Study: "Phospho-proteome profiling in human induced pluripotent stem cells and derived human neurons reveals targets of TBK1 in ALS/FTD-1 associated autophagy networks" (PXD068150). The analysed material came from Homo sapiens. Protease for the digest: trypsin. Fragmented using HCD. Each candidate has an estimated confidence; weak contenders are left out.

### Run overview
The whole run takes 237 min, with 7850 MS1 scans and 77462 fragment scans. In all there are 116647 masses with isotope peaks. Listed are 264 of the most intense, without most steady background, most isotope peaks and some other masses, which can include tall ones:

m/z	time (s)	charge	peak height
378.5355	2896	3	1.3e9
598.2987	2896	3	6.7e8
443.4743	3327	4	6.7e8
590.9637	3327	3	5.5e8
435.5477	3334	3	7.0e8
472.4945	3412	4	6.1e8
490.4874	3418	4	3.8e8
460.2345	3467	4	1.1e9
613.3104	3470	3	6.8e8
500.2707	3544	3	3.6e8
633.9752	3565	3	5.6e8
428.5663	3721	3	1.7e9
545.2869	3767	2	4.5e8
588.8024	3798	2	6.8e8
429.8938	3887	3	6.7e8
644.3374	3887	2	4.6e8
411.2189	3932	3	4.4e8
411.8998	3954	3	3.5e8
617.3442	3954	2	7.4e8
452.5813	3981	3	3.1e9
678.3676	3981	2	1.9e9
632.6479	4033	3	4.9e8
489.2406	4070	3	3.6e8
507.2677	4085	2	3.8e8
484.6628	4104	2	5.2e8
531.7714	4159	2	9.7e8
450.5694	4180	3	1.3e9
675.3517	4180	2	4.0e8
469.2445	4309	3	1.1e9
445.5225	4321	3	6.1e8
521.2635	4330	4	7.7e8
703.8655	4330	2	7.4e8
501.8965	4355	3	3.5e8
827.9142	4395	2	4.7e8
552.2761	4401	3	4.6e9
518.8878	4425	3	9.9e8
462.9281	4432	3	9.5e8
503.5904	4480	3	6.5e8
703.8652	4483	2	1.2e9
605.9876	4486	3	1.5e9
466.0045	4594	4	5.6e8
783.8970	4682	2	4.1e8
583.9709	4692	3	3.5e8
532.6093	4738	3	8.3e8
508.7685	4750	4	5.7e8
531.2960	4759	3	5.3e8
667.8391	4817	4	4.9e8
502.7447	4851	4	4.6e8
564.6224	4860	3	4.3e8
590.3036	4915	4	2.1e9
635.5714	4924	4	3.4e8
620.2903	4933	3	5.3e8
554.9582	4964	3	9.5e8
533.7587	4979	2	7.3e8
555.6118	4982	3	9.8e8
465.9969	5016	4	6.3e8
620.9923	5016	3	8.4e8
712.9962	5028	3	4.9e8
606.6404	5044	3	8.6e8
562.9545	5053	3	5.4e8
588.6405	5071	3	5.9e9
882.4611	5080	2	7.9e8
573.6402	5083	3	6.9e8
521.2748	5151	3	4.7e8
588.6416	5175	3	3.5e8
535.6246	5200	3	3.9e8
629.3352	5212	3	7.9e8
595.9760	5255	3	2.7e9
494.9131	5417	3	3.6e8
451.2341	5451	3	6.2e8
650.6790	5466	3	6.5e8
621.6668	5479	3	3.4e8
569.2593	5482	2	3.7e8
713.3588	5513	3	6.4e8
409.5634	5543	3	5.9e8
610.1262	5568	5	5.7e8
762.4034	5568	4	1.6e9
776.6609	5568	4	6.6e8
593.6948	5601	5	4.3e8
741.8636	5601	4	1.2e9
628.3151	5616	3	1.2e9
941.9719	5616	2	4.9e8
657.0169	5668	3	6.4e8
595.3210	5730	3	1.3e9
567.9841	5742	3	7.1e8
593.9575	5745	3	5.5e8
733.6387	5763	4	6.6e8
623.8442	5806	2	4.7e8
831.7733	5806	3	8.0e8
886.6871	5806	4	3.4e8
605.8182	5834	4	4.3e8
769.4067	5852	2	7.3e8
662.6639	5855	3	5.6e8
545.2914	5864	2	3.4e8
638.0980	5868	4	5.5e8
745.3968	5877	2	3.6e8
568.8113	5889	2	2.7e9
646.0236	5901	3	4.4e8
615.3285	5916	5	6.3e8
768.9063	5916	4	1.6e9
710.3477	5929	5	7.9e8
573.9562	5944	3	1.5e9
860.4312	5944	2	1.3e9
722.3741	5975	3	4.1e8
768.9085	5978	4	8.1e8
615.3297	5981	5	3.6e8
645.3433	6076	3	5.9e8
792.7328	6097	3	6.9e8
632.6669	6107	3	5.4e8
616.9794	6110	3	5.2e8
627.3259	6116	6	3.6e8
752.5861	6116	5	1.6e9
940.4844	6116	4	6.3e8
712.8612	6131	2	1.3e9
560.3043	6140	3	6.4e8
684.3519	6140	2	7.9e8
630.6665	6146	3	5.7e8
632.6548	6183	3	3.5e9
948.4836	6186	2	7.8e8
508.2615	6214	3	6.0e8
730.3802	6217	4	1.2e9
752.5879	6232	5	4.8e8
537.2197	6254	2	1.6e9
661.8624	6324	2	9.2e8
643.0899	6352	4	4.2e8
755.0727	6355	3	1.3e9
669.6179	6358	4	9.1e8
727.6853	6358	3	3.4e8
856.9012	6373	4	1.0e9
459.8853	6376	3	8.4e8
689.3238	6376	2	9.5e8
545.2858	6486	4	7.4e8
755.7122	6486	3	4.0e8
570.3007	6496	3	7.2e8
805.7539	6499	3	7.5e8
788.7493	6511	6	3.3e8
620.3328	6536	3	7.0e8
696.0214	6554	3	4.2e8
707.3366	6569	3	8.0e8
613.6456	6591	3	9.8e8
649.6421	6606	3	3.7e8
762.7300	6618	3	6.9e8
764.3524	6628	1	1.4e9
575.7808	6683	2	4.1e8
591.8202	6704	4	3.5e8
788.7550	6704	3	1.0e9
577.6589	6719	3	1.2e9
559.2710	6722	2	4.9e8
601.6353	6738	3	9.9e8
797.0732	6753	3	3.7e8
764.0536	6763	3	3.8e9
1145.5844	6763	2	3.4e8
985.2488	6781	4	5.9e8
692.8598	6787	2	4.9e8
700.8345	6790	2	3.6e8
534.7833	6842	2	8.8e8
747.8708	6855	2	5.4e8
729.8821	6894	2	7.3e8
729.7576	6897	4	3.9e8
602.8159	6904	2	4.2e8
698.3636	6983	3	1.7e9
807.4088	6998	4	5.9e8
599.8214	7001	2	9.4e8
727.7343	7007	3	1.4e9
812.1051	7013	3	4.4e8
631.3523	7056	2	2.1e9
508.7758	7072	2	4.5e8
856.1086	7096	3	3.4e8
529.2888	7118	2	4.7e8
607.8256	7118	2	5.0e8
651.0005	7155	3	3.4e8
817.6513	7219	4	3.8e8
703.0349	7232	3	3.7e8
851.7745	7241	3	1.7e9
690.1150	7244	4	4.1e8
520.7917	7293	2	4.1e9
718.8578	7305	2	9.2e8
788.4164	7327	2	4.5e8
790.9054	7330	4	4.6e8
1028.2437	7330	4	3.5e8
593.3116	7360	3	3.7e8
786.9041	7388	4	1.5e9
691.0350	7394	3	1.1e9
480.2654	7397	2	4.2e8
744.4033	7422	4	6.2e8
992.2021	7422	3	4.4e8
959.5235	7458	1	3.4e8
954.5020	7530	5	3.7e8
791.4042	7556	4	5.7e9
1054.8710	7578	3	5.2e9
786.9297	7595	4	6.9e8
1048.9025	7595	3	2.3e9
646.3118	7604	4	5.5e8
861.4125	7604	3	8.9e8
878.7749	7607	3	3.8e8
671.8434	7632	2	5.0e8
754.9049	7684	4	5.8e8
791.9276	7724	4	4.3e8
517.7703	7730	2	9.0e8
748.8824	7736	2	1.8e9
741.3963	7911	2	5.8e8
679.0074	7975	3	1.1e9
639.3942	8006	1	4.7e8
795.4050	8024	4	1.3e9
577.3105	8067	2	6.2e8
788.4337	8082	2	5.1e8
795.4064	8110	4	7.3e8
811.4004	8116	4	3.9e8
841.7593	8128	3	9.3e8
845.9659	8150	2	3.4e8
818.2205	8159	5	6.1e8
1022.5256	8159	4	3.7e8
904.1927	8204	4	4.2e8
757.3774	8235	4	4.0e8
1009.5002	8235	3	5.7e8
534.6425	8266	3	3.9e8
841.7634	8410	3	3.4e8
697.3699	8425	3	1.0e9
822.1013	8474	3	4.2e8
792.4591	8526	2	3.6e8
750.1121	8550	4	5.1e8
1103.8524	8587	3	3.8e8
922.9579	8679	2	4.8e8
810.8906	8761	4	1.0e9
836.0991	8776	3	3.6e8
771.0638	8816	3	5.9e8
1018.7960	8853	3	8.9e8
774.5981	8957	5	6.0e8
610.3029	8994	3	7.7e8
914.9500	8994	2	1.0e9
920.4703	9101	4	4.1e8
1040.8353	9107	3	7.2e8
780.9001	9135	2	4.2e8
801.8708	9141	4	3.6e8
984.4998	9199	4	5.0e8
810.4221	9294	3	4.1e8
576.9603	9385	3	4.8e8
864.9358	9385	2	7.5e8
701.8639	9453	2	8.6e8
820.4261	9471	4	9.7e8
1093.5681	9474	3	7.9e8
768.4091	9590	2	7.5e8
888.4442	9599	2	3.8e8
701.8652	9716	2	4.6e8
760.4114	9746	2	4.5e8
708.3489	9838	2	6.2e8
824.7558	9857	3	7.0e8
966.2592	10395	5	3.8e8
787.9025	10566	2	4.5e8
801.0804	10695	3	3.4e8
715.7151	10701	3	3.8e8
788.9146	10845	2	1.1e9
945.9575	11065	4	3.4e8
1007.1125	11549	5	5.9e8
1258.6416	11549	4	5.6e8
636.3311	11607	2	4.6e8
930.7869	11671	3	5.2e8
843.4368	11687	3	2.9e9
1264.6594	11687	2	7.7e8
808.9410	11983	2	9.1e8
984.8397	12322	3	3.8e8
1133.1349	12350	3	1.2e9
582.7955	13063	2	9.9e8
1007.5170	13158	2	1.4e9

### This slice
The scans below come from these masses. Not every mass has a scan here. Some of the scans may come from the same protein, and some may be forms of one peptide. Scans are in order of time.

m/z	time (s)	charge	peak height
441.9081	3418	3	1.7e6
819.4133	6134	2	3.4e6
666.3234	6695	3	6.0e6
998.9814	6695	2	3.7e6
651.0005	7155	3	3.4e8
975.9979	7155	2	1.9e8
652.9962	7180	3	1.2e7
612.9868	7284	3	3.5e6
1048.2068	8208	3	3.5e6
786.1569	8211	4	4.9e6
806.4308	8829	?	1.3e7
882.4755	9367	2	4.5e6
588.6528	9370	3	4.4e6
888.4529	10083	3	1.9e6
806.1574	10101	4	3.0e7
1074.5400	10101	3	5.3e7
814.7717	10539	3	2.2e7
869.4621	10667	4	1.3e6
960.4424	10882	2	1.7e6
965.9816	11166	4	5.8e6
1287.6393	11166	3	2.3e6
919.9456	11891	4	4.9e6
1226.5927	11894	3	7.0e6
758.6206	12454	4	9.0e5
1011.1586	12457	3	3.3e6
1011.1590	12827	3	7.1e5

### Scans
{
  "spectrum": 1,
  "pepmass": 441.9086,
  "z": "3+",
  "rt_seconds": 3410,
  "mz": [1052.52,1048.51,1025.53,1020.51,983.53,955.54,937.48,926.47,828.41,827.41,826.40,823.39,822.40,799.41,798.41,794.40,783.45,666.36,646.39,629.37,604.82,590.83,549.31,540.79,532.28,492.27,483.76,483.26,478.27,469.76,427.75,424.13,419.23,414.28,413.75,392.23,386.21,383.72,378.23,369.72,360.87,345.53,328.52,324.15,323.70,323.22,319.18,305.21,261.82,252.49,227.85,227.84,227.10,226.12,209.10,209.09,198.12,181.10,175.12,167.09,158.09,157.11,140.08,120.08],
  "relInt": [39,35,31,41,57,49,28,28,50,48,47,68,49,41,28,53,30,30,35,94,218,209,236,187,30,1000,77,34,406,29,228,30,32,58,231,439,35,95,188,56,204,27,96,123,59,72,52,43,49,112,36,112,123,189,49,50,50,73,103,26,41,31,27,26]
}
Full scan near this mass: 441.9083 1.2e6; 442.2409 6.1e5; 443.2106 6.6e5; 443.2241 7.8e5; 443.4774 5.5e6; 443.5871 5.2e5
Assignment: [+304.2071]-RQGHAEPQP
P(correct): 98%
Runners-up: none found
From: Cytosolic acyl coenzyme A thioester hydrolase (ACOT7, O00154)
Fragment ions:
646.39,b3 +[+304.2071]-RQG
323.70,b3 2+
783.45,b4 +H
392.23,b4 2+
427.75,b5 2+ +A
983.53,b6 +E
492.27,b6 2+
540.79,b7 2+ +P
604.82,b8 2+ +Q
226.12,y2-H2O
227.10,y2-NH3
324.15,y3-NH3
629.37,b3-NH3
383.72,b4-NH3 2+
419.23,b5-NH3 2+
483.26,b6-H2O 2+
483.76,b6-NH3 2+
532.28,b7-NH3 2+
955.54,a6
209.10,HA internal
305.21,tag ion

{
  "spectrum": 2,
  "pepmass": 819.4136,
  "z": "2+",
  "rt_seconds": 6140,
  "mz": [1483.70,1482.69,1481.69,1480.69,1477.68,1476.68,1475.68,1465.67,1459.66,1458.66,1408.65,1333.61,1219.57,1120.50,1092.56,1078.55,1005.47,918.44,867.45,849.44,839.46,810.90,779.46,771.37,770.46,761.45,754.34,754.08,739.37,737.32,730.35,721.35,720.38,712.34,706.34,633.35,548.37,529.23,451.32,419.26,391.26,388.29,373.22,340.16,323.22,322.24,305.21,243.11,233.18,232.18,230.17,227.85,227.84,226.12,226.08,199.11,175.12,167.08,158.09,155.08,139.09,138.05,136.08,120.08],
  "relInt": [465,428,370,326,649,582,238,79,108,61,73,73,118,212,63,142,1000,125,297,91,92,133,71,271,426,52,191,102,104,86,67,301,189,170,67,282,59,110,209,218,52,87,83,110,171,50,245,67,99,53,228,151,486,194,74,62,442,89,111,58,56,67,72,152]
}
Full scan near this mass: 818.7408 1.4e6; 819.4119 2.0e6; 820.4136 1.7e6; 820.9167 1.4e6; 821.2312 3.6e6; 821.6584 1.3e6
Assignment: [+304.2071]-NVDSFPQNQER
P(correct): 99%
Runners-up: none found
From: Solute carrier family 12 member 7 (SLC12A7, Q9Y666)
Fragment ions:
175.12,y1 +R
771.37,y6
918.44,y7 +F
1005.47,y8 +S
1120.50,y9 +D
1219.57,y10 +V
419.26,b1 +[+304.2071]-N
633.35,b3 +VD
720.38,b4 +S
867.45,b5 +F
1092.56,b7 +PQ
158.09,y1-NH3
529.23,y4-NH3
754.34,y6-NH3
849.44,b5-H2O
391.26,a1
839.46,a5
810.90,parent-NH3 2+
340.16,PQN internal
120.08,imm. F
305.21,tag ion

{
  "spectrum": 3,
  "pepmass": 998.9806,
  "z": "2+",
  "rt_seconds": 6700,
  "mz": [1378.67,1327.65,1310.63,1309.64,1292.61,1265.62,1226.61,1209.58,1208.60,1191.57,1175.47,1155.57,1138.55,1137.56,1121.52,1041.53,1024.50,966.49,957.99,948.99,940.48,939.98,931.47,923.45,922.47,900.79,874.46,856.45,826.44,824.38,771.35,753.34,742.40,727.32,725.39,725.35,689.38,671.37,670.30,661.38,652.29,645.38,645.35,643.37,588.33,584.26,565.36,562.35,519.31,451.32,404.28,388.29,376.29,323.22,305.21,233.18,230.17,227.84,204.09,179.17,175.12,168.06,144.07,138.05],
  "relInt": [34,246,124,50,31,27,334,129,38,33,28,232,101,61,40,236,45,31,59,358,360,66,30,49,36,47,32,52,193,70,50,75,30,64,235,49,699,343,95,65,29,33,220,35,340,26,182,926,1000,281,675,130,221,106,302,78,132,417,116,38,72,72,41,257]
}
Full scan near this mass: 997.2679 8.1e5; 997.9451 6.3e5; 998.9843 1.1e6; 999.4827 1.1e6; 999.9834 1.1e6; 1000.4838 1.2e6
Assignment: [+304.2071]-VDC[+47.9847]TANTNTC[+57.0215]NK[+304.2071]
P(correct): 90%
Runners-up: none found
From: Protein disulfide-isomerase A3 (PDIA3, P30101)
Fragment ions:
451.32,y1 +K[+304.2071]
565.36,y2 +N
725.39,y3 +C[+57.0215]
826.44,y4 +T
940.48,y5 +N
1041.53,y6 +T
1155.57,y7 +N
1226.61,y8 +A
1327.65,y9 +T
404.28,b1 +[+304.2071]-V
519.31,b2 +D
670.30,b3 +C[+47.9847]
771.35,b4 +T
922.47,y5-H2O
923.45,y5-NH3
1024.50,y6-NH3
1137.56,y7-H2O
1138.55,y7-NH3
1208.60,y8-H2O
1209.58,y8-NH3
1309.64,y9-H2O
1310.63,y9-NH3
652.29,b3-H2O
753.34,b4-H2O
824.38,b5-H2O
376.29,a1
305.21,tag ion

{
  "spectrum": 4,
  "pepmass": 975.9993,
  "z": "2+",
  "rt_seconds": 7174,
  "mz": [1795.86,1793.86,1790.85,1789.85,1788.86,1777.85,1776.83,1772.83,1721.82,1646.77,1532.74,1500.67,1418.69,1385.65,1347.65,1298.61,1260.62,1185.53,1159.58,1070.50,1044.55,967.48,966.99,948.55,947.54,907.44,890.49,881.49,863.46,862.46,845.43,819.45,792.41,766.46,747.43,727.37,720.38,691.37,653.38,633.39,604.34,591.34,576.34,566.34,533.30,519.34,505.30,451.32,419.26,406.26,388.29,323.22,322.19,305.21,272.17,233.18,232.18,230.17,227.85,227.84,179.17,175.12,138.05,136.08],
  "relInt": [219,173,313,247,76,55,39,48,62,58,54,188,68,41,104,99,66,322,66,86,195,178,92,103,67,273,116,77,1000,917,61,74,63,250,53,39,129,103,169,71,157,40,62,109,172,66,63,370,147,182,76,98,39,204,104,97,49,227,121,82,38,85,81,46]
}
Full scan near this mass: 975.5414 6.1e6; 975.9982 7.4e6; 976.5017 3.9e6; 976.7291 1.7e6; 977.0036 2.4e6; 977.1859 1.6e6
Assignment: [+304.2071]-NNASTDYDLSDK[+304.2071]
P(correct): 99%
Runners-up: none found
From: Large ribosomal subunit protein uL3 (RPL3, P39023)
Fragment ions:
451.32,y1 +K[+304.2071]
566.34,y2 +D
653.38,y3 +S
766.46,y4 +L
881.49,y5 +D
1044.55,y6 +Y
1159.58,y7 +D
1260.62,y8 +T
1347.65,y9 +S
1418.69,y10 +A
1532.74,y11 +N
419.26,b1 +[+304.2071]-N
533.30,b2 +N
604.34,b3 +A
691.37,b4 +S
792.41,b5 +T
907.44,b6 +D
1070.50,b7 +Y
1185.53,b8 +D
1298.61,b9 +L
1385.65,b10 +S
1500.67,b11 +D
505.30,a2
576.34,a3
966.99,parent-H2O 2+
967.48,parent-NH3 2+
136.08,imm. Y
305.21,tag ion

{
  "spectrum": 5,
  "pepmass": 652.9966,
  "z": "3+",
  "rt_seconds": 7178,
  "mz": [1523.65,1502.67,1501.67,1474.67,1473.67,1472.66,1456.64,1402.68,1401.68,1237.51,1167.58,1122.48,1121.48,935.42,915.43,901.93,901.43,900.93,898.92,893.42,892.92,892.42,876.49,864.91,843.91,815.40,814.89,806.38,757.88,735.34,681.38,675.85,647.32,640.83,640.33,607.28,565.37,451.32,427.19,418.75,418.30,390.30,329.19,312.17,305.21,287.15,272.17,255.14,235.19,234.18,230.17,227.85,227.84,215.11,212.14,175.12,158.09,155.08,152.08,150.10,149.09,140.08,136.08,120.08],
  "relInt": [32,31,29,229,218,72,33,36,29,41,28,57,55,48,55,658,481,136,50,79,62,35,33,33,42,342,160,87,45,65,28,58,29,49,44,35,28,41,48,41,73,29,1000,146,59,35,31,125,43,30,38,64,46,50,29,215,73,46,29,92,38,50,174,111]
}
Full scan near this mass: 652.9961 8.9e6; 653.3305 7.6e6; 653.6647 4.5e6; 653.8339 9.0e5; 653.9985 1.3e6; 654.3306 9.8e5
Assignment: [+304.2071]-IFRDGEEAGAYDGPR
P(correct): 99%
Runners-up: none found
From: Protein disulfide-isomerase A3 (PDIA3, P30101)
Fragment ions:
175.12,y1 +R
272.17,y2 +P
329.19,y3 +G
607.28,y5 +YD
735.34,y7 +GA
806.38,y8 +A
935.42,y9 +E
1121.48,y11 +GE
418.30,b1 +[+304.2071]-I
565.37,b2 +F
418.75,b4 2+ +RD
640.33,b9 2+
675.85,b10 2+ +A
814.89,b12 2+ +YD
158.09,y1-NH3
255.14,y2-NH3
312.17,y3-NH3
427.19,y4-NH3
876.49,b5-NH3
390.30,a1
647.32,parent-NH3 3+
155.08,GP internal
120.08,imm. F
136.08,imm. Y
305.21,tag ion
640.83,b9 2+ 13C
1122.48,y11 13C

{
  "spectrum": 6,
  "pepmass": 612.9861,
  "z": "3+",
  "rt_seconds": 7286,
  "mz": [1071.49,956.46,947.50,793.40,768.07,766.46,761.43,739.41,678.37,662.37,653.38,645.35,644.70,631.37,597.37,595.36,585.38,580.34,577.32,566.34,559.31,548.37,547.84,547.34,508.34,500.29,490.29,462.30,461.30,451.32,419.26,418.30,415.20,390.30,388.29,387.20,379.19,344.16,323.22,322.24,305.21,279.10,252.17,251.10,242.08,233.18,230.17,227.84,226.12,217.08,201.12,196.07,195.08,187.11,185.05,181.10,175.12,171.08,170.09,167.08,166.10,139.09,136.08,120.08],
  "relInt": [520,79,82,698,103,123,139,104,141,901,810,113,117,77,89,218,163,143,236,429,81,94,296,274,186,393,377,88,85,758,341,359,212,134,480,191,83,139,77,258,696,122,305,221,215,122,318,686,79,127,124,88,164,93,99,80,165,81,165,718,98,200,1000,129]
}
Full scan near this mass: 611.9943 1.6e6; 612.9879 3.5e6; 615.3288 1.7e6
Relative to scan 4, the neutral mass is about 114.05 Da lighter. The peaks in common include scan 4's b1, y1, y2, y3 and y4. Moved by the same mass: scan 4's b3 to 490.29 (b2 here), b4 to 577.32 (b3 here), b5 to 678.37 (b4 here), b6 to 793.40 (b5 here), b7 to 956.46 (b6 here).
Assignment: [+304.2071]-NASTDYDLSDK[+304.2071]
P(correct): 99%
Runners-up: none found
From: Large ribosomal subunit protein uL3 (RPL3, P39023)
Fragment ions:
451.32,y1 +K[+304.2071]
566.34,y2 +D
653.38,y3 +S
766.46,y4 +L
419.26,b1 +[+304.2071]-N
490.29,b2 +A
577.32,b3 +S
678.37,b4 +T
793.40,b5 +D
956.46,b6 +Y
1071.49,b7 +D
559.31,b3-H2O
462.30,a2
136.08,imm. Y
305.21,tag ion

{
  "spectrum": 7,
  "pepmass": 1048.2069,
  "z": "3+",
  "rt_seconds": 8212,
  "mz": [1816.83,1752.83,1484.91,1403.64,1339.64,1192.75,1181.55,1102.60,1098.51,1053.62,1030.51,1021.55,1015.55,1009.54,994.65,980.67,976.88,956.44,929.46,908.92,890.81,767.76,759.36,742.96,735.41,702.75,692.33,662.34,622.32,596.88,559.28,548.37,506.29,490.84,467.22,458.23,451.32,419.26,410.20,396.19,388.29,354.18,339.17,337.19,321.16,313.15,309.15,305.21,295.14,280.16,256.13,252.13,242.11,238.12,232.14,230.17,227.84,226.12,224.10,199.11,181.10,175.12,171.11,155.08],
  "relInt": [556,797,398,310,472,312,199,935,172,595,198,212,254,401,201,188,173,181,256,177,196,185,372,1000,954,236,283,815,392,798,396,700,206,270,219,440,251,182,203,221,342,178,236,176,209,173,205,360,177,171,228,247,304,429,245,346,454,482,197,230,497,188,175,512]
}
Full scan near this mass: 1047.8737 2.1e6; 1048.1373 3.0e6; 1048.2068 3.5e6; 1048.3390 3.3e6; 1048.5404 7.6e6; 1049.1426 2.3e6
Assignment: [+304.2071]-NSSS[+79.9663]PVAAT[+79.9663]PASVNTTPDK[+304.2071]PK[+304.2071] isolated at M+1
P(correct): 45%
Runners-up: [+304.2071]-NSSS[+79.9663]PVAATPASVNTT[+79.9663]PDK[+304.2071]PK[+304.2071] isolated at M+1 (15%); [+304.2071]-NSS[+79.9663]SPVAAT[+79.9663]PASVNTTPDK[+304.2071]PK[+304.2071] isolated at M+1 (15%); [+304.2071]-NSSS[+79.9663]PVAATPAS[+79.9663]VNTTPDK[+304.2071]PK[+304.2071] isolated at M+1 (10%)
From: Transcription factor HES-1 (HES1, Q14469)
Fragment ions (top candidate):
451.32,y1 +K[+304.2071]
548.37,y2 +P
980.67,y3 +K[+304.2071]
490.84,y3 2+
1192.75,y5 +PD
596.88,y5 2+
419.26,b1 +[+304.2071]-N
506.29,b2 +S
956.44,b6
1098.51,b8 +AA
662.34,b4-H3PO4
1181.55,b9-H3PO4
305.21,tag ion

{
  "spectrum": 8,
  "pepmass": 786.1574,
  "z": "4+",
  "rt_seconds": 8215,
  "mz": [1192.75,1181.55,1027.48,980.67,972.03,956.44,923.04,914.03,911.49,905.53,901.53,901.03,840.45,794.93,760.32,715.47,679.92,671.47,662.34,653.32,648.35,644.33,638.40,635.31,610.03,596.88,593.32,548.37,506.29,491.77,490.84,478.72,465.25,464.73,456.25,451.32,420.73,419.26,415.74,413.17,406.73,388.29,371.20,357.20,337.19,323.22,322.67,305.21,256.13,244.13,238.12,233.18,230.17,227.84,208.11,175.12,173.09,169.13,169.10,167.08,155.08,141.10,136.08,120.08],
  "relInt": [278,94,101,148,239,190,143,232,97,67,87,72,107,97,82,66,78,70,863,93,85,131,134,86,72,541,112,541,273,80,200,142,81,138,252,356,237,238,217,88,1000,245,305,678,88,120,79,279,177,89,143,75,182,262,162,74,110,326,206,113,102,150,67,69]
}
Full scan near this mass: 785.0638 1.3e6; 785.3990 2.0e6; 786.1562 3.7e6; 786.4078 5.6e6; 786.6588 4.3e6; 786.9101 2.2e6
Assignment: [+304.2071]-NSSS[+79.9663]PVAATPASVNTT[+79.9663]PDK[+304.2071]PK[+304.2071]
P(correct): 95%
Runners-up: none found
From: Transcription factor HES-1 (HES1, Q14469)
Fragment ions:
451.32,y1 +K[+304.2071]
548.37,y2 +P
980.67,y3 +K[+304.2071]
490.84,y3 2+
1192.75,y5 +PD
596.88,y5 2+
794.93,y8 2+ +NTT[+79.9663]
972.03,y12 2+
648.35,y12 3+
419.26,b1 +[+304.2071]-N
506.29,b2 +S
593.32,b3 +S
760.32,b4 +S[+79.9663]
956.44,b6 +PV
1027.48,b7 +A
638.40,y6-H3PO4 2+
923.04,y12-H3PO4 2+
662.34,b4-H3PO4
1181.55,b9-H2O
238.12,PAS-H2O internal
244.13,AAT internal
256.13,PAS internal
305.21,tag ion

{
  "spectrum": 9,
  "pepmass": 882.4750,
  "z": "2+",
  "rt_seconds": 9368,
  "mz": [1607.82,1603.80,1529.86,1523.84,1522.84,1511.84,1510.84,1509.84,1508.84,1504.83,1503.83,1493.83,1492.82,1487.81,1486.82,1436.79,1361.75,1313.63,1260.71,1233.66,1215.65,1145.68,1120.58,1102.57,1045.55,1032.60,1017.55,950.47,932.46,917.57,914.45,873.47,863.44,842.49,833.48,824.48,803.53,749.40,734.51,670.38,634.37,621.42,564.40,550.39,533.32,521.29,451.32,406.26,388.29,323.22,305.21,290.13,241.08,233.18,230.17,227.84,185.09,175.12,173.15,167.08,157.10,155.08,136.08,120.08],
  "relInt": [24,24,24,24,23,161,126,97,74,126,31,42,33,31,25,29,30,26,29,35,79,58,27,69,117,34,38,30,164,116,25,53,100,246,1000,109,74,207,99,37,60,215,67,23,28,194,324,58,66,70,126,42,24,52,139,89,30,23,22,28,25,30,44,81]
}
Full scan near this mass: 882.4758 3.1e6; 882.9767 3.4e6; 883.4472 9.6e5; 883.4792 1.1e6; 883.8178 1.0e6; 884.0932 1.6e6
Assignment: [+304.2071]-TDLDNS[+79.9663]IGIK[+304.2071]
P(correct): 99%
Runners-up: none found
From: ESF1 homolog (ESF1, Q9H501)
Fragment ions:
451.32,y1 +K[+304.2071]
564.40,y2 +I
621.42,y3 +G
734.51,y4 +I
406.26,b1 +[+304.2071]-T
521.29,b2 +D
634.37,b3 +L
749.40,b4 +D
863.44,b5 +N
1313.63,b9
803.53,y5-H3PO4
917.57,y6-H3PO4
1032.60,y7-H3PO4
1145.68,y8-H3PO4
1260.71,y9-H3PO4
932.46,b6-H3PO4
1045.55,b7-H3PO4
1102.57,b8-H3PO4
1215.65,b9-H3PO4
833.48,parent-H3PO4 2+
873.47,parent-H2O 2+
305.21,tag ion

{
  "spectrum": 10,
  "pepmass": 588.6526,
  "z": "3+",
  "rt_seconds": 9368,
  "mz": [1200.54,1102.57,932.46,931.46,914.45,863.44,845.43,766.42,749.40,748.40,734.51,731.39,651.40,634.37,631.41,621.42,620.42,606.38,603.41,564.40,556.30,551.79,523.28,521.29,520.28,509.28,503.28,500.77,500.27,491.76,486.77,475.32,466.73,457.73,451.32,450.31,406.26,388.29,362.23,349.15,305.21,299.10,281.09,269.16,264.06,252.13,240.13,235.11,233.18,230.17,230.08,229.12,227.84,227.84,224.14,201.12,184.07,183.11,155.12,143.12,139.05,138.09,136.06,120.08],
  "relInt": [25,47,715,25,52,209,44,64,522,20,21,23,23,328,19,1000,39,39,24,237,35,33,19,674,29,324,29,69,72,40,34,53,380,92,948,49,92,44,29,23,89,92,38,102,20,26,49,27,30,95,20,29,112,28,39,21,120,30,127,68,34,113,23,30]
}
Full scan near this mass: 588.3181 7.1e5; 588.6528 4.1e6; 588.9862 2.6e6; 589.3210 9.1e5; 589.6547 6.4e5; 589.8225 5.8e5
The same neutral mass as scan 9, in a different charge state and at about the same time. The peaks in common include scan 9's b2, b3, b4, b5, y1, y2, y3 and y4.
Assignment: [+304.2071]-TDLDNS[+79.9663]IGIK[+304.2071]
P(correct): 99%
Runners-up: none found
From: ESF1 homolog (ESF1, Q9H501)
Fragment ions:
451.32,y1 +K[+304.2071]
564.40,y2 +I
621.42,y3 +G
734.51,y4 +I
406.26,b1 +[+304.2071]-T
521.29,b2 +D
634.37,b3 +L
749.40,b4 +D
863.44,b5 +N
1200.54,b8 +S[+79.9663]IG
603.41,y3-H2O
503.28,b2-H2O
731.39,b4-H2O
845.43,b5-H2O
932.46,b6-H3PO4
1102.57,b8-H3PO4
606.38,a3
201.12,DL-CO internal
229.12,DL internal
230.08,DN internal
281.09,S[+79.9663]I internal
305.21,tag ion

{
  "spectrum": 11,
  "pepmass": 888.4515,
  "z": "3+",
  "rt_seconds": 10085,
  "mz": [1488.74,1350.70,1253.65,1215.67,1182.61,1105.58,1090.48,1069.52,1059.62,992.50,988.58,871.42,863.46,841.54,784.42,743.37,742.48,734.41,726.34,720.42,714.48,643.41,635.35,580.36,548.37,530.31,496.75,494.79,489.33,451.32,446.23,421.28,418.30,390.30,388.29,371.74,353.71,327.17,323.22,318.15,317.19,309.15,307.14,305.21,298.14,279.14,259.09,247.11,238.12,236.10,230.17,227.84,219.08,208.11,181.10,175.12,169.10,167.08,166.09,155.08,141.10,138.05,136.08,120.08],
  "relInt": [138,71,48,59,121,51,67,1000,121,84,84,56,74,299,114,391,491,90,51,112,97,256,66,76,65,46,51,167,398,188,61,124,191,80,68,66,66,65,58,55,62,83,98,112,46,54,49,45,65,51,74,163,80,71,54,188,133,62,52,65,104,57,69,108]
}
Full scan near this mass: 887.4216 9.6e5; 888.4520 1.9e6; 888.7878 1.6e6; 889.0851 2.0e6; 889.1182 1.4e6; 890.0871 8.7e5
Assignment: [+304.2071]-IAPGVVM[+15.9949]ASS[+79.9663]PALPTQPAEEAAR
P(correct): 85%
Runners-up: [+304.2071]-IAPGVVM[+15.9949]AS[+79.9663]SPALPTQPAEEAAR (10%)
From: Isoform 2 of Cyclic AMP-responsive element-binding protein 1 (CREB1, P16220-1) (or a close relative)
Fragment ions (top candidate):
175.12,y1 +R
317.19,y3 +AA
446.23,y4 +E
743.37,y7 +PAE
871.42,y8 +Q
1069.52,y10 +PT
1182.61,y11 +L
1253.65,y12 +A
1350.70,y13 +P
418.30,b1 +[+304.2071]-I
489.33,b2 +A
643.41,b4 +PG
742.48,b5 +V
841.54,b6 +V
988.58,b7 +M[+15.9949]
1059.62,b8 +A
726.34,y7-NH3
1215.67,b10-H3PO4
390.30,a1
714.48,a5
141.10,AP-CO internal
155.08,PG internal
169.10,AP internal
219.08,M[+15.9949]A internal
247.11,VM[+15.9949] internal
259.09,EE internal
298.14,PAE internal
309.15,PTQ-H2O internal
318.15,VM[+15.9949]A internal
327.17,PTQ internal
305.21,tag ion

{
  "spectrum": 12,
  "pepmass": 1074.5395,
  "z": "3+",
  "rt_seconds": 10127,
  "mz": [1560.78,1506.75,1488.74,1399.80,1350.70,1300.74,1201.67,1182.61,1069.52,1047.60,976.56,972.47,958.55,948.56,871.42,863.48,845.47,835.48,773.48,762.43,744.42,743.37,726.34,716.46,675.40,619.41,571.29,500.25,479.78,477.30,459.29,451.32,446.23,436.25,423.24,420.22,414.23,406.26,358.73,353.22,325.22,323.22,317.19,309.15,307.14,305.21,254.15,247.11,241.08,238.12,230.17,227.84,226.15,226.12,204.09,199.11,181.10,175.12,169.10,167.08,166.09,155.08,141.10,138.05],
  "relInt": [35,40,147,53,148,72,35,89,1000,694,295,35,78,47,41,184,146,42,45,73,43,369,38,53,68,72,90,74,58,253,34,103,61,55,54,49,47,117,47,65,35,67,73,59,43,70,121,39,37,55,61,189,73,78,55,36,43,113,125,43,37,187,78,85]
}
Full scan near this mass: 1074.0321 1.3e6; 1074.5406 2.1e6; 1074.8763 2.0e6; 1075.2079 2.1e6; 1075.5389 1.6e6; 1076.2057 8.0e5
Against scan 11, the neutral mass is about 558.26 Da heavier. The peaks in common include scan 11's y1, y3, y4, y7, y8, y10, y11 and y13. Shifted by that mass: that scan's b1 to 976.56 (b7 here), b2 to 1047.60 (b8 here), b4 to 1201.67 (b10 here), b5 to 1300.74 (b11 here), b6 to 1399.80 (b12 here).
Assignment: [+304.2071]-TAPTSTIAPGVVM[+15.9949]ASS[+79.9663]PALPTQPAEEAAR
P(correct): 85%
Runners-up: [+304.2071]-TAPTSTIAPGVVM[+15.9949]AS[+79.9663]SPALPTQPAEEAAR (15%)
From: Isoform 2 of Cyclic AMP-responsive element-binding protein 1 (CREB1, P16220-1) (or a close relative)
Fragment ions (top candidate):
175.12,y1 +R
317.19,y3 +AA
446.23,y4 +E
743.37,y7 +PAE
871.42,y8 +Q
972.47,y9 +T
1069.52,y10 +P
1182.61,y11 +L
1350.70,y13 +PA
406.26,b1 +[+304.2071]-T
477.30,b2 +A
675.40,b4 +PT
762.43,b5 +S
863.48,b6 +T
976.56,b7 +I
1047.60,b8 +A
1201.67,b10 +PG
1300.74,b11 +V
1399.80,b12 +V
726.34,y7-NH3
1506.75,y15-H3PO4
459.29,b2-H2O
744.42,b5-H2O
845.47,b6-H2O
958.55,b7-H2O
835.48,a6
948.56,a7
141.10,AP-CO internal
155.08,PG internal
169.10,AP internal
181.10,PT-H2O internal
199.11,PT internal
226.12,QP internal
247.11,VM[+15.9949] internal
254.15,PGV internal
353.22,PGVV internal
500.25,PGVVM[+15.9949] internal
571.29,PGVVM[+15.9949]A internal
305.21,tag ion

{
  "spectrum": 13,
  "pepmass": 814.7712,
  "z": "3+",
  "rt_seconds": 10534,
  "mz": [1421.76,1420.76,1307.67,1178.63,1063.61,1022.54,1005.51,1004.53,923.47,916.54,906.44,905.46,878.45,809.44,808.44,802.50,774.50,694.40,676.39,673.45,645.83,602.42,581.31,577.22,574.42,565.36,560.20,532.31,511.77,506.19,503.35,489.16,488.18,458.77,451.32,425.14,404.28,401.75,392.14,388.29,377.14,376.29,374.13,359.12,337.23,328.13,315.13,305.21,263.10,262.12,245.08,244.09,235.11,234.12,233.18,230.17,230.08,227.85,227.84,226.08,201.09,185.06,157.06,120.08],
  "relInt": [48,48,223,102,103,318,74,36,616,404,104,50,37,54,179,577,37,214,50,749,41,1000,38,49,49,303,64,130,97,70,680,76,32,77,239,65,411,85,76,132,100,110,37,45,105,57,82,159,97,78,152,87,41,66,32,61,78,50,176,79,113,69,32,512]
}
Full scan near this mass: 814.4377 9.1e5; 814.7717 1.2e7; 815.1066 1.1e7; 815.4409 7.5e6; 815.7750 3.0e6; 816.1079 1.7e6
Assignment: [+304.2071]-VVVAENFDEIVN[+0.9840]NENK[+304.2071]
P(correct): 60%
Runners-up: [+304.2071]-VVVAENFDEIVNN[+0.9840]ENK[+304.2071] (40%)
From: Protein disulfide-isomerase A3 (PDIA3, P30101)
Fragment ions (top candidate):
451.32,y1 +K[+304.2071]
565.36,y2 +N
694.40,y3 +E
808.44,y4 +N
923.47,y5 +N[+0.9840]
1022.54,y6 +V
511.77,y6 2+
404.28,b1 +[+304.2071]-V
503.35,b2 +V
602.42,b3 +V
673.45,b4 +A
802.50,b5 +E
916.54,b6 +N
1063.61,b7 +F
1178.63,b8 +D
1307.67,b9 +E
1420.76,b10 +I
676.39,y3-H2O
905.46,y5-H2O
906.44,y5-NH3
1004.53,y6-H2O
1005.51,y6-NH3
376.29,a1
574.42,a3
774.50,a5
201.09,AE internal
226.08,EN-H2O internal
230.08,N[+0.9840]N internal
234.12,NF-CO internal
235.11,FD-CO internal
244.09,EN internal
245.08,DE internal
262.12,NF internal
263.10,FD internal
315.13,AEN internal
359.12,N[+0.9840]NE internal
374.13,FDE-H2O internal
377.14,NFD internal
392.14,FDE internal
506.19,ENFD internal
120.08,imm. F
305.21,tag ion
1421.76,b10 13C

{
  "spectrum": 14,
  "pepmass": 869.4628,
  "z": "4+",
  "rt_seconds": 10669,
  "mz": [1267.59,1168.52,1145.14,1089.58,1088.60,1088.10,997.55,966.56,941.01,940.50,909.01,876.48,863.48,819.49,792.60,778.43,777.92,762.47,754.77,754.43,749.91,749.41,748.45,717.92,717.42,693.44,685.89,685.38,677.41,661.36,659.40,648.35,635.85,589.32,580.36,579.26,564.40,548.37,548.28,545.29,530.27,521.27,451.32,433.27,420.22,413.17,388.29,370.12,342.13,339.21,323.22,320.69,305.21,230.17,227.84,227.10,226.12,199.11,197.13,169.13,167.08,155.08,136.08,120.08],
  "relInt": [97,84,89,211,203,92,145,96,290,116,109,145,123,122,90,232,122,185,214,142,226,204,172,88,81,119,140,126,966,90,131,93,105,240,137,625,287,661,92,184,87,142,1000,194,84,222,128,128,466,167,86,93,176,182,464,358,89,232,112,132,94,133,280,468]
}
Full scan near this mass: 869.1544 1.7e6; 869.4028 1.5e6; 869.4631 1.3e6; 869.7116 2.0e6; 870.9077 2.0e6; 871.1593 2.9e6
Assignment: [+304.2071]-M[+15.9949]K[+304.2071]EEQVQGPVELLS[+79.9663]IPEDAPEK[+304.2071]
P(correct): 99%
Runners-up: none found
From: ESF1 homolog (ESF1, Q9H501)
Fragment ions:
451.32,y1 +K[+304.2071]
580.36,y2 +E
677.41,y3 +P
339.21,y3 2+
748.45,y4 +A
863.48,y5 +D
1089.58,y7 +PE
545.29,y7 2+
635.85,b5 2+
685.38,b6 2+ +V
749.41,b7 2+ +Q
777.92,b8 2+ +G
940.50,b11 2+ +PVE
659.40,y3-H2O
1088.10,b14-H3PO4 2+
342.13,PED internal
413.17,PEDA internal
305.21,tag ion
685.89,b6 2+ 13C
749.91,b7 2+ 13C
1088.60,b14-H3PO4 2+ 13C

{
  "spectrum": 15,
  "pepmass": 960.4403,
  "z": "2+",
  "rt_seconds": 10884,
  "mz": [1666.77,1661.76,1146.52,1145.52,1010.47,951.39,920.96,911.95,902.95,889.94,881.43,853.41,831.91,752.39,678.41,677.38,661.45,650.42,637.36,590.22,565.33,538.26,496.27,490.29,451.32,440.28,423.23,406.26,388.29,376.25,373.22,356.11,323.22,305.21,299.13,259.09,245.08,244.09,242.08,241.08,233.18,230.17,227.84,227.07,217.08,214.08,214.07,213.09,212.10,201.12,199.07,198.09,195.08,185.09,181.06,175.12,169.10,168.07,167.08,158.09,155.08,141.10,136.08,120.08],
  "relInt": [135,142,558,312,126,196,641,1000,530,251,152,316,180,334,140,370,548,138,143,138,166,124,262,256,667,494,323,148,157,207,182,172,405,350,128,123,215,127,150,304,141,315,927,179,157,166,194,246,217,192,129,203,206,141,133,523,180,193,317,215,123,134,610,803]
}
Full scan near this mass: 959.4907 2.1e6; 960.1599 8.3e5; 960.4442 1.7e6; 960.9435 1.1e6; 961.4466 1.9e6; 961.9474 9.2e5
Assignment: [+304.2071]-TTTS[+79.9663]PFFSEDTFR
P(correct): 65%
Runners-up: [+304.2071]-TTT[+79.9663]SPFFSEDTFR (15%); [+304.2071]-TT[+79.9663]TSPFFSEDTFR (5%)
From: Zinc finger protein 827 (ZNF827, Q17R98)
Fragment ions (top candidate):
175.12,y1 +R
423.23,y3 +TF
538.26,y4 +D
1145.52,y9
406.26,b1 +[+304.2071]-T
158.09,y1-NH3
677.38,b4-H3PO4
120.08,imm. F
305.21,tag ion

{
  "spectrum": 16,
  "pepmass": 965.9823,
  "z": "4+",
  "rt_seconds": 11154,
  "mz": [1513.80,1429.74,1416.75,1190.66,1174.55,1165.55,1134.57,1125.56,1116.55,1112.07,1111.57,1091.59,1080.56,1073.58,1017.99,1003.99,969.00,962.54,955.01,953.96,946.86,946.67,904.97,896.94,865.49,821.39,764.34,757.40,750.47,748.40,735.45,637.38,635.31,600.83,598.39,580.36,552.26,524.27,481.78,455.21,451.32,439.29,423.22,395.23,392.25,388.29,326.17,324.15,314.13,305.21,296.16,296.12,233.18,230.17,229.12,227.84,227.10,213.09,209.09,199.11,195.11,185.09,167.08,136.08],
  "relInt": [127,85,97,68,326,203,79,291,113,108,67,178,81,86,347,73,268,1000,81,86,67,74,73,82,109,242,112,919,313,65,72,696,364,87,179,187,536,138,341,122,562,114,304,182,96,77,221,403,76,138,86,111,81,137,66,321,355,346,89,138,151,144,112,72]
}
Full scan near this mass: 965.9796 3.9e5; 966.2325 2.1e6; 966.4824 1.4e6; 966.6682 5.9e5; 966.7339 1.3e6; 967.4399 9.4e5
Assignment: [+304.2071]-SC[+57.0215]T[+79.9663]WPLPRPEIANQPSEPPEVEPDLGEK[+304.2071]
P(correct): 90%
Runners-up: [+304.2071]-S[+79.9663]C[+57.0215]TWPLPRPEIANQPSEPPEVEPDLGEK[+304.2071] (5%)
From: Forkhead box protein O4 (FOXO4, P98177)
Fragment ions (top candidate):
451.32,y1 +K[+304.2071]
580.36,y2 +E
637.38,y3 +G
750.47,y4 +L
865.49,y5 +D
962.54,y6 +P
481.78,y6 2+
1091.59,y7 +E
1190.66,y8 +V
1416.75,y10 +PE
1513.80,y11 +P
757.40,y11 2+
392.25,b1 +[+304.2071]-S
896.94,b12 2+
953.96,b13 2+ +N
1017.99,b14 2+ +Q
1174.55,b17 2+ +PSE
1073.58,y7-H2O
748.40,y11-H2O 2+
635.31,b3-H3PO4
821.39,b4-H3PO4
904.97,b13-H3PO4 2+
969.00,b14-H3PO4 2+
1125.56,b17-H3PO4 2+
1165.55,b17-H2O 2+
167.08,PS-H2O internal
185.09,PS internal
195.11,PP internal
199.11,PE-CO internal
209.09,PE-H2O internal
213.09,PD internal
227.10,PE internal
229.12,EV internal
296.12,PSE-H2O internal
314.13,PSE internal
324.15,EPP internal
326.17,PEV internal
423.22,PPEV internal
455.21,PEVE internal
552.26,PPEVE internal
305.21,tag ion

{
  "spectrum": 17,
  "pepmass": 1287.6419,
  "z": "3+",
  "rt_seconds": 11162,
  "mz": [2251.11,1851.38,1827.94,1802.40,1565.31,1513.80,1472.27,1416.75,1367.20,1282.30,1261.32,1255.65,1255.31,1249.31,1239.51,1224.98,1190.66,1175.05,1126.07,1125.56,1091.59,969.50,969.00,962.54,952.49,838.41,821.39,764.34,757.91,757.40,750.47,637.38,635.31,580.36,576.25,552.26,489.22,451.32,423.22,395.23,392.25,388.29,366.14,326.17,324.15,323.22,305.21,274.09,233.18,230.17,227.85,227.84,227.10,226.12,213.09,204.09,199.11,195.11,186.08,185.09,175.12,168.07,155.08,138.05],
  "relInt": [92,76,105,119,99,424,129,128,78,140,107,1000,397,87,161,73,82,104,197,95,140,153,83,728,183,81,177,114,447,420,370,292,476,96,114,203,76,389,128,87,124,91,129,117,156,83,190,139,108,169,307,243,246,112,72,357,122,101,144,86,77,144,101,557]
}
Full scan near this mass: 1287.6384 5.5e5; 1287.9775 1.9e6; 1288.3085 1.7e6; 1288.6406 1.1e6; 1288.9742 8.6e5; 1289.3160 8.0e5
The same neutral mass as scan 16, in a different charge state and at about the same time. Shared peaks include that scan's y3, y4, y6, y7, y8, y10, y11 and y11 2+.
Assignment: [+304.2071]-SC[+57.0215]T[+79.9663]WPLPRPEIANQPSEPPEVEPDLGEK[+304.2071]
P(correct): 85%
Runners-up: none found
From: Forkhead box protein O4 (FOXO4, P98177)
Fragment ions:
451.32,y1 +K[+304.2071]
580.36,y2 +E
637.38,y3 +G
750.47,y4 +L
962.54,y6 +PD
1091.59,y7 +E
1190.66,y8 +V
1416.75,y10 +PE
1513.80,y11 +P
757.40,y11 2+
392.25,b1 +[+304.2071]-S
635.31,b3-H3PO4
821.39,b4-H3PO4
969.00,b14-H3PO4 2+
1125.56,b17-H3PO4 2+
324.15,EPP internal
326.17,PEV internal
423.22,PPEV internal
552.26,PPEVE internal
305.21,tag ion
757.91,y11 2+ 13C
969.50,b14-H3PO4 2+ 13C
1126.07,b17-H3PO4 2+ 13C

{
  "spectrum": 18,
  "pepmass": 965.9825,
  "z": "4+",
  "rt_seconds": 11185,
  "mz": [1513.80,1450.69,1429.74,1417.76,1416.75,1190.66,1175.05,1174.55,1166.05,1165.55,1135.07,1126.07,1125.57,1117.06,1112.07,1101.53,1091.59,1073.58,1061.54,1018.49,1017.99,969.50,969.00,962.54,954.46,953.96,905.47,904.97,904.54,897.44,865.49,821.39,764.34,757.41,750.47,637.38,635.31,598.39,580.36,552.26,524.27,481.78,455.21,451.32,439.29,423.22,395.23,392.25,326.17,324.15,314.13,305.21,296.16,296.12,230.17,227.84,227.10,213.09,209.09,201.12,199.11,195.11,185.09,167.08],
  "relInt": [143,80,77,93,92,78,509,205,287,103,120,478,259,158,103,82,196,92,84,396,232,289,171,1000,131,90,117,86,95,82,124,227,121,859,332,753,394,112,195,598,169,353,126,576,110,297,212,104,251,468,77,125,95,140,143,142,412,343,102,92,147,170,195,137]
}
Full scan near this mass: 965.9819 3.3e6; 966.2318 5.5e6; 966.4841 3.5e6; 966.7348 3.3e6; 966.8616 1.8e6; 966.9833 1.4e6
The same precursor as scan 16. Recurring here: that scan's y5, y6, y6 2+, y7, y8, y10, y11 and y11 2+.
Assignment: [+304.2071]-SC[+57.0215]T[+79.9663]WPLPRPEIANQPSEPPEVEPDLGEK[+304.2071]
P(correct): 90%
Runners-up: [+304.2071]-S[+79.9663]C[+57.0215]TWPLPRPEIANQPSEPPEVEPDLGEK[+304.2071] (5%)
From: Forkhead box protein O4 (FOXO4, P98177)
Fragment ions (top candidate):
451.32,y1 +K[+304.2071]
580.36,y2 +E
637.38,y3 +G
750.47,y4 +L
865.49,y5 +D
962.54,y6 +P
481.78,y6 2+
1091.59,y7 +E
1190.66,y8 +V
1416.75,y10 +PE
1513.80,y11 +P
757.41,y11 2+
392.25,b1 +[+304.2071]-S
953.96,b13 2+
1017.99,b14 2+ +Q
1174.55,b17 2+ +PSE
1073.58,y7-H2O
635.31,b3-H3PO4
821.39,b4-H3PO4
904.97,b13-H3PO4 2+
969.00,b14-H3PO4 2+
1101.53,b16-NH3 2+
1125.57,b17-H3PO4 2+
1165.55,b17-H2O 2+
1166.05,b17-NH3 2+
167.08,PS-H2O internal
185.09,PS internal
195.11,PP internal
199.11,PE-CO internal
209.09,PE-H2O internal
213.09,PD internal
227.10,PE internal
296.12,PSE-H2O internal
314.13,PSE internal
324.15,EPP internal
326.17,PEV internal
423.22,PPEV internal
455.21,PEVE internal
552.26,PPEVE internal
305.21,tag ion
905.47,b13-H3PO4 2+ 13C
954.46,b13 2+ 13C
969.50,b14-H3PO4 2+ 13C
1018.49,b14 2+ 13C
1126.07,b17-H3PO4 2+ 13C
1175.05,b17 2+ 13C
1417.76,y10 13C

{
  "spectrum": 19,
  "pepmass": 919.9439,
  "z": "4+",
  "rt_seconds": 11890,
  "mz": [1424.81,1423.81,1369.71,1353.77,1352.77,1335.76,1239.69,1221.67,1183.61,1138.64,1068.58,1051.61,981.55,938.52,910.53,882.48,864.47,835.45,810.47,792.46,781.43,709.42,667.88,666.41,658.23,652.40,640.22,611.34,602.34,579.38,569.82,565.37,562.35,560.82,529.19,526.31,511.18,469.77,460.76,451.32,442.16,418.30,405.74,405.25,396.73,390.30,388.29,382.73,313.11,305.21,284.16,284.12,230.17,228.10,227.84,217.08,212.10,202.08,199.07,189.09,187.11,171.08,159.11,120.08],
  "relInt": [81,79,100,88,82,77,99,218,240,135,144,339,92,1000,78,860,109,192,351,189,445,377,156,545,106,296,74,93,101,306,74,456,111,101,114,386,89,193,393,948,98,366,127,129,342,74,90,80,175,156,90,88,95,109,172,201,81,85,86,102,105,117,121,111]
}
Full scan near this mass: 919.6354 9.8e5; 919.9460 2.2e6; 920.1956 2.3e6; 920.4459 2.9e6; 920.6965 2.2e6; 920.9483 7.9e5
Assignment: [+304.2071]-LFSGTQISTIAES[+79.9663]EDSQESVDSVTDSQK[+304.2071]
P(correct): 45%
Runners-up: [+304.2071]-LFSGTQISTIAESEDS[+79.9663]QESVDSVTDSQK[+304.2071] (40%); [+304.2071]-LFSGTQISTIAESEDSQES[+79.9663]VDSVTDSQK[+304.2071] (10%)
From: Isoform 2 of Cyclic AMP-responsive element-binding protein 1 (CREB1, P16220-1) (or a close relative)
Fragment ions (top candidate):
451.32,y1 +K[+304.2071]
579.38,y2 +Q
666.41,y3 +S
781.43,y4 +D
882.48,y5 +T
981.55,y6 +V
1068.58,y7 +S
1183.61,y8 +D
1369.71,y10 +SV
418.30,b1 +[+304.2071]-L
565.37,b2 +F
652.40,b3 +S
709.42,b4 +G
810.47,b5 +T
938.52,b6 +Q
1051.61,b7 +I
1138.64,b8 +S
1239.69,b9 +T
1352.77,b10 +I
1423.81,b11 +A
562.35,y2-NH3
864.47,y5-H2O
792.46,b5-H2O
1221.67,b9-H2O
390.30,a1
910.53,a6
159.11,SV-CO internal
171.08,ST-H2O internal
187.11,SV internal
189.09,ST internal
199.07,ES-H2O internal
217.08,ES internal
120.08,imm. F
305.21,tag ion
1353.77,b10 13C
1424.81,b11 13C

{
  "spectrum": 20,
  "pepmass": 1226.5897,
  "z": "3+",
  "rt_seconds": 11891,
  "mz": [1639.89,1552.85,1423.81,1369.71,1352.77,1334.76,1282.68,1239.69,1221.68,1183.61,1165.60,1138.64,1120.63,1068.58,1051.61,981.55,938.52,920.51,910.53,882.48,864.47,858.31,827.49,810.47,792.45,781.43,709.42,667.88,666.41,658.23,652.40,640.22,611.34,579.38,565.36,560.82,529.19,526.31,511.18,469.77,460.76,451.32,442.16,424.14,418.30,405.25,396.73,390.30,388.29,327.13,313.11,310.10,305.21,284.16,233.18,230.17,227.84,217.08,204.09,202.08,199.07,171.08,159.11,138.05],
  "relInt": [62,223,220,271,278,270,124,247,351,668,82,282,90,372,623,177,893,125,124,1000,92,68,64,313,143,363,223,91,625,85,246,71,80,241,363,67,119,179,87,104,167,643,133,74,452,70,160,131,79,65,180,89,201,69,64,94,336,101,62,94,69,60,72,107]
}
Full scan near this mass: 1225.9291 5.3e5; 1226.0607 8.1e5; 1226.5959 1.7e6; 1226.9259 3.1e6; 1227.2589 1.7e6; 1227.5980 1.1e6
Assignment: [+304.2071]-LFSGTQISTIAESEDS[+79.9663]QESVDSVTDSQK[+304.2071] isolated at M+1
P(correct): 80%
Runners-up: [+304.2071]-LFSGTQISTIAES[+79.9663]EDSQESVDSVTDSQK[+304.2071] isolated at M+1 (10%)
From: Isoform 2 of Cyclic AMP-responsive element-binding protein 1 (CREB1, P16220-1) (or a close relative)
Fragment ions (top candidate):
451.32,y1 +K[+304.2071]
579.38,y2 +Q
666.41,y3 +S
781.43,y4 +D
882.48,y5 +T
981.55,y6 +V
1068.58,y7 +S
1183.61,y8 +D
1282.68,y9 +V
1369.71,y10 +S
418.30,b1 +[+304.2071]-L
565.36,b2 +F
652.40,b3 +S
709.42,b4 +G
810.47,b5 +T
938.52,b6 +Q
1051.61,b7 +I
1138.64,b8 +S
1239.69,b9 +T
1352.77,b10 +I
1423.81,b11 +A
1552.85,b12 +E
1639.89,b13 +S
864.47,y5-H2O
1165.60,y8-H2O
792.45,b5-H2O
920.51,b6-H2O
1120.63,b8-H2O
1221.68,b9-H2O
1334.76,b10-H2O
390.30,a1
910.53,a6
199.07,ES-H2O internal
217.08,ES internal
305.21,tag ion

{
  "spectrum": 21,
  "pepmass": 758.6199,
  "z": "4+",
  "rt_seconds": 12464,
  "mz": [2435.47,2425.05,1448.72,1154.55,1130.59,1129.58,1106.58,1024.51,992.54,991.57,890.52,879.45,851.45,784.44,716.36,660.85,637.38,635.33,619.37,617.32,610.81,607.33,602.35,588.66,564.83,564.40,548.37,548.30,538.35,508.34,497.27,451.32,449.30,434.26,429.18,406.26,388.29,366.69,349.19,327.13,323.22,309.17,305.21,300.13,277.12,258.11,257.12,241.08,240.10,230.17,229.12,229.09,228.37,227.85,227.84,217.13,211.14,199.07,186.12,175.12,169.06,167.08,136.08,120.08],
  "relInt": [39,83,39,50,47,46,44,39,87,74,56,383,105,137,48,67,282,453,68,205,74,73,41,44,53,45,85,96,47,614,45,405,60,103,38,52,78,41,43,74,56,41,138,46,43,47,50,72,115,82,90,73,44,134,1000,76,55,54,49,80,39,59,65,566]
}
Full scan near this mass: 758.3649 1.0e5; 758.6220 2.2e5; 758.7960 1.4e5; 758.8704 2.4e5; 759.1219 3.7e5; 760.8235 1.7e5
Assignment: [+304.2071]-ENSPFLNNVEVEQES[+79.9663]FFEGK[+304.2071]
P(correct): 99%
Runners-up: none found
From: Solute carrier family 12 member 7 (SLC12A7, Q9Y666)
Fragment ions:
451.32,y1 +K[+304.2071]
508.34,y2 +G
637.38,y3 +E
784.44,y4 +F
434.26,b1 +[+304.2071]-E
548.30,b2 +N
635.33,b3 +S
879.45,b5 +PF
992.54,b6 +L
1106.58,b7 +N
1448.72,b10 +NVE
619.37,y3-H2O
1129.58,y7-H3PO4
617.32,b3-H2O
406.26,a1
607.33,a3
851.45,a5
229.09,NN internal
229.12,VE internal
240.10,EQ-H2O internal
258.11,EQ internal
277.12,FE internal
120.08,imm. F
305.21,tag ion
1130.59,y7-H3PO4 13C

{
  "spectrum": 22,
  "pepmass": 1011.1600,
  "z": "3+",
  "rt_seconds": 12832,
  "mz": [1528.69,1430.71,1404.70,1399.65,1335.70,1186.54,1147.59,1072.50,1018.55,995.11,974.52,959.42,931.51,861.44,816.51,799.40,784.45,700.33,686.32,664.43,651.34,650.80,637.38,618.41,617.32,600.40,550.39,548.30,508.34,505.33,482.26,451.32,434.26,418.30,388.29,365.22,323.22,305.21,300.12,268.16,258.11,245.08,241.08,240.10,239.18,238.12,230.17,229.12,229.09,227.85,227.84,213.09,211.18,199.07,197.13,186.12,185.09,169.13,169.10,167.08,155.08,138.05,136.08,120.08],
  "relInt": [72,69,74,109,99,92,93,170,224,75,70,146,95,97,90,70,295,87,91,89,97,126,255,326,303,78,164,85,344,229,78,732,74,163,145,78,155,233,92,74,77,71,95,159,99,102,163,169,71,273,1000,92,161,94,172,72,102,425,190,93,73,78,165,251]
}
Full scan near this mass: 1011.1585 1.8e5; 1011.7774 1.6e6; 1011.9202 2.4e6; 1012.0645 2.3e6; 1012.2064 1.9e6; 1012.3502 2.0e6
Same neutral mass as scan 21, at another charge, but 6 min later. A modification may sit on another residue here, which would move the fragments between the two sites. Recurring here: scan 21's b1, b2, y1, y2, y3 and y4.
Assignment: [+304.2071]-ENS[+79.9663]PFLNNVEVEQESFFEGK[+304.2071]
P(correct): 99%
Runners-up: none found
From: Solute carrier family 12 member 7 (SLC12A7, Q9Y666)
Fragment ions:
451.32,y1 +K[+304.2071]
508.34,y2 +G
637.38,y3 +E
784.45,y4 +F
931.51,y5 +F
1018.55,y6 +S
1147.59,y7 +E
1404.70,y9 +EQ
434.26,b1 +[+304.2071]-E
548.30,b2 +N
959.42,b5 +S[+79.9663]PF
1072.50,b6 +L
1186.54,b7 +N
1399.65,b9 +NV
1528.69,b10 +E
617.32,b3-H3PO4
861.44,b5-H3PO4
974.52,b6-H3PO4
1430.71,b10-H3PO4
120.08,imm. F
305.21,tag ion

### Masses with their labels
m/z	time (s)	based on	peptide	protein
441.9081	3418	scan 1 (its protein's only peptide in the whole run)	[+304.2071]-RQGHAEPQP	ACOT7 (rests on one peptide)
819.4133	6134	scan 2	[+304.2071]-NVDSFPQNQER	SLC12A7
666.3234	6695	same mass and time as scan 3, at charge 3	[+304.2071]-VDC[+47.9847]TANTNTC[+57.0215]NK[+304.2071]	PDIA3
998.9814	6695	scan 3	[+304.2071]-VDC[+47.9847]TANTNTC[+57.0215]NK[+304.2071]	PDIA3
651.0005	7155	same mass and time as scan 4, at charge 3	[+304.2071]-NNASTDYDLSDK[+304.2071]	RPL3
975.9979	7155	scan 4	[+304.2071]-NNASTDYDLSDK[+304.2071]	RPL3
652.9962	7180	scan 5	[+304.2071]-IFRDGEEAGAYDGPR	PDIA3
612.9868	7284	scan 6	[+304.2071]-NASTDYDLSDK[+304.2071]	RPL3
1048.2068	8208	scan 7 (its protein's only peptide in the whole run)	[+304.2071]-NSSS[+79.9663]PVAAT[+79.9663]PASVNTTPDK[+304.2071]PK[+304.2071] isolated at M+1 (site uncertain)	HES1 (rests on one peptide)
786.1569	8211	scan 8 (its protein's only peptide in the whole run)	[+304.2071]-NSSS[+79.9663]PVAATPASVNTT[+79.9663]PDK[+304.2071]PK[+304.2071]	HES1 (rests on one peptide)
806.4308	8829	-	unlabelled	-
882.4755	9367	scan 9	[+304.2071]-TDLDNS[+79.9663]IGIK[+304.2071]	ESF1
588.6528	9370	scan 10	[+304.2071]-TDLDNS[+79.9663]IGIK[+304.2071]	ESF1
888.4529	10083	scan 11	[+304.2071]-IAPGVVM[+15.9949]ASS[+79.9663]PALPTQPAEEAAR (site uncertain)	CREB1 (or a close relative)
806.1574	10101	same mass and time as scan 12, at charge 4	[+304.2071]-TAPTSTIAPGVVM[+15.9949]ASS[+79.9663]PALPTQPAEEAAR (site uncertain)	CREB1 (or a close relative)
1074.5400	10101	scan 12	[+304.2071]-TAPTSTIAPGVVM[+15.9949]ASS[+79.9663]PALPTQPAEEAAR (site uncertain)	CREB1 (or a close relative)
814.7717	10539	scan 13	[+304.2071]-VVVAENFDEIVN[+0.9840]NENK[+304.2071] (site uncertain)	PDIA3
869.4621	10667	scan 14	[+304.2071]-M[+15.9949]K[+304.2071]EEQVQGPVELLS[+79.9663]IPEDAPEK[+304.2071]	ESF1
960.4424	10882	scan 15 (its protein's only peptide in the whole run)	[+304.2071]-TTTS[+79.9663]PFFSEDTFR (site uncertain)	ZNF827 (rests on one peptide)
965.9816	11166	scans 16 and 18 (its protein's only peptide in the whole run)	[+304.2071]-SC[+57.0215]T[+79.9663]WPLPRPEIANQPSEPPEVEPDLGEK[+304.2071] (site uncertain)	FOXO4 (rests on one peptide)
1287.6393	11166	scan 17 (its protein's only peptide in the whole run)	[+304.2071]-SC[+57.0215]T[+79.9663]WPLPRPEIANQPSEPPEVEPDLGEK[+304.2071]	FOXO4 (rests on one peptide)
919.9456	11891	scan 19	[+304.2071]-LFSGTQISTIAES[+79.9663]EDSQESVDSVTDSQK[+304.2071] (site uncertain)	CREB1 (or a close relative)
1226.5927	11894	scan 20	[+304.2071]-LFSGTQISTIAESEDS[+79.9663]QESVDSVTDSQK[+304.2071] isolated at M+1 (site uncertain)	CREB1 (or a close relative)
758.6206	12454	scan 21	[+304.2071]-ENSPFLNNVEVEQES[+79.9663]FFEGK[+304.2071]	SLC12A7
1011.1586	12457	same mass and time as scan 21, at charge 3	[+304.2071]-ENSPFLNNVEVEQES[+79.9663]FFEGK[+304.2071]	SLC12A7
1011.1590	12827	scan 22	[+304.2071]-ENS[+79.9663]PFLNNVEVEQESFFEGK[+304.2071]	SLC12A7

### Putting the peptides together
- Scans 2, 21 and 22: 2 peptides of Solute carrier family 12 member 7 (SLC12A7, Q9Y666). These scans cover residues 48-67 and 830-840 of its 1083 residues.
- Scans 3, 5 and 13: 3 peptides of Protein disulfide-isomerase A3 (PDIA3, P30101). These scans cover residues 83-94, 105-119 and 380-395 of its 505 residues.
- Scans 4 and 6: 2 peptides of Large ribosomal subunit protein uL3 (RPL3, P39023). These scans cover residues 301-312 of its 403 residues.
- Scans 9, 10 and 14: 2 peptides of ESF1 homolog (ESF1, Q9H501). These scans cover residues 129-138 and 394-415 of its 851 residues.
- Scans 11, 12, 19 and 20: 3 peptides of Isoform 2 of Cyclic AMP-responsive element-binding protein 1 (CREB1, P16220-1). These scans cover residues 96-123 and 256-284 of its 341 residues. Each could also come from a close relative.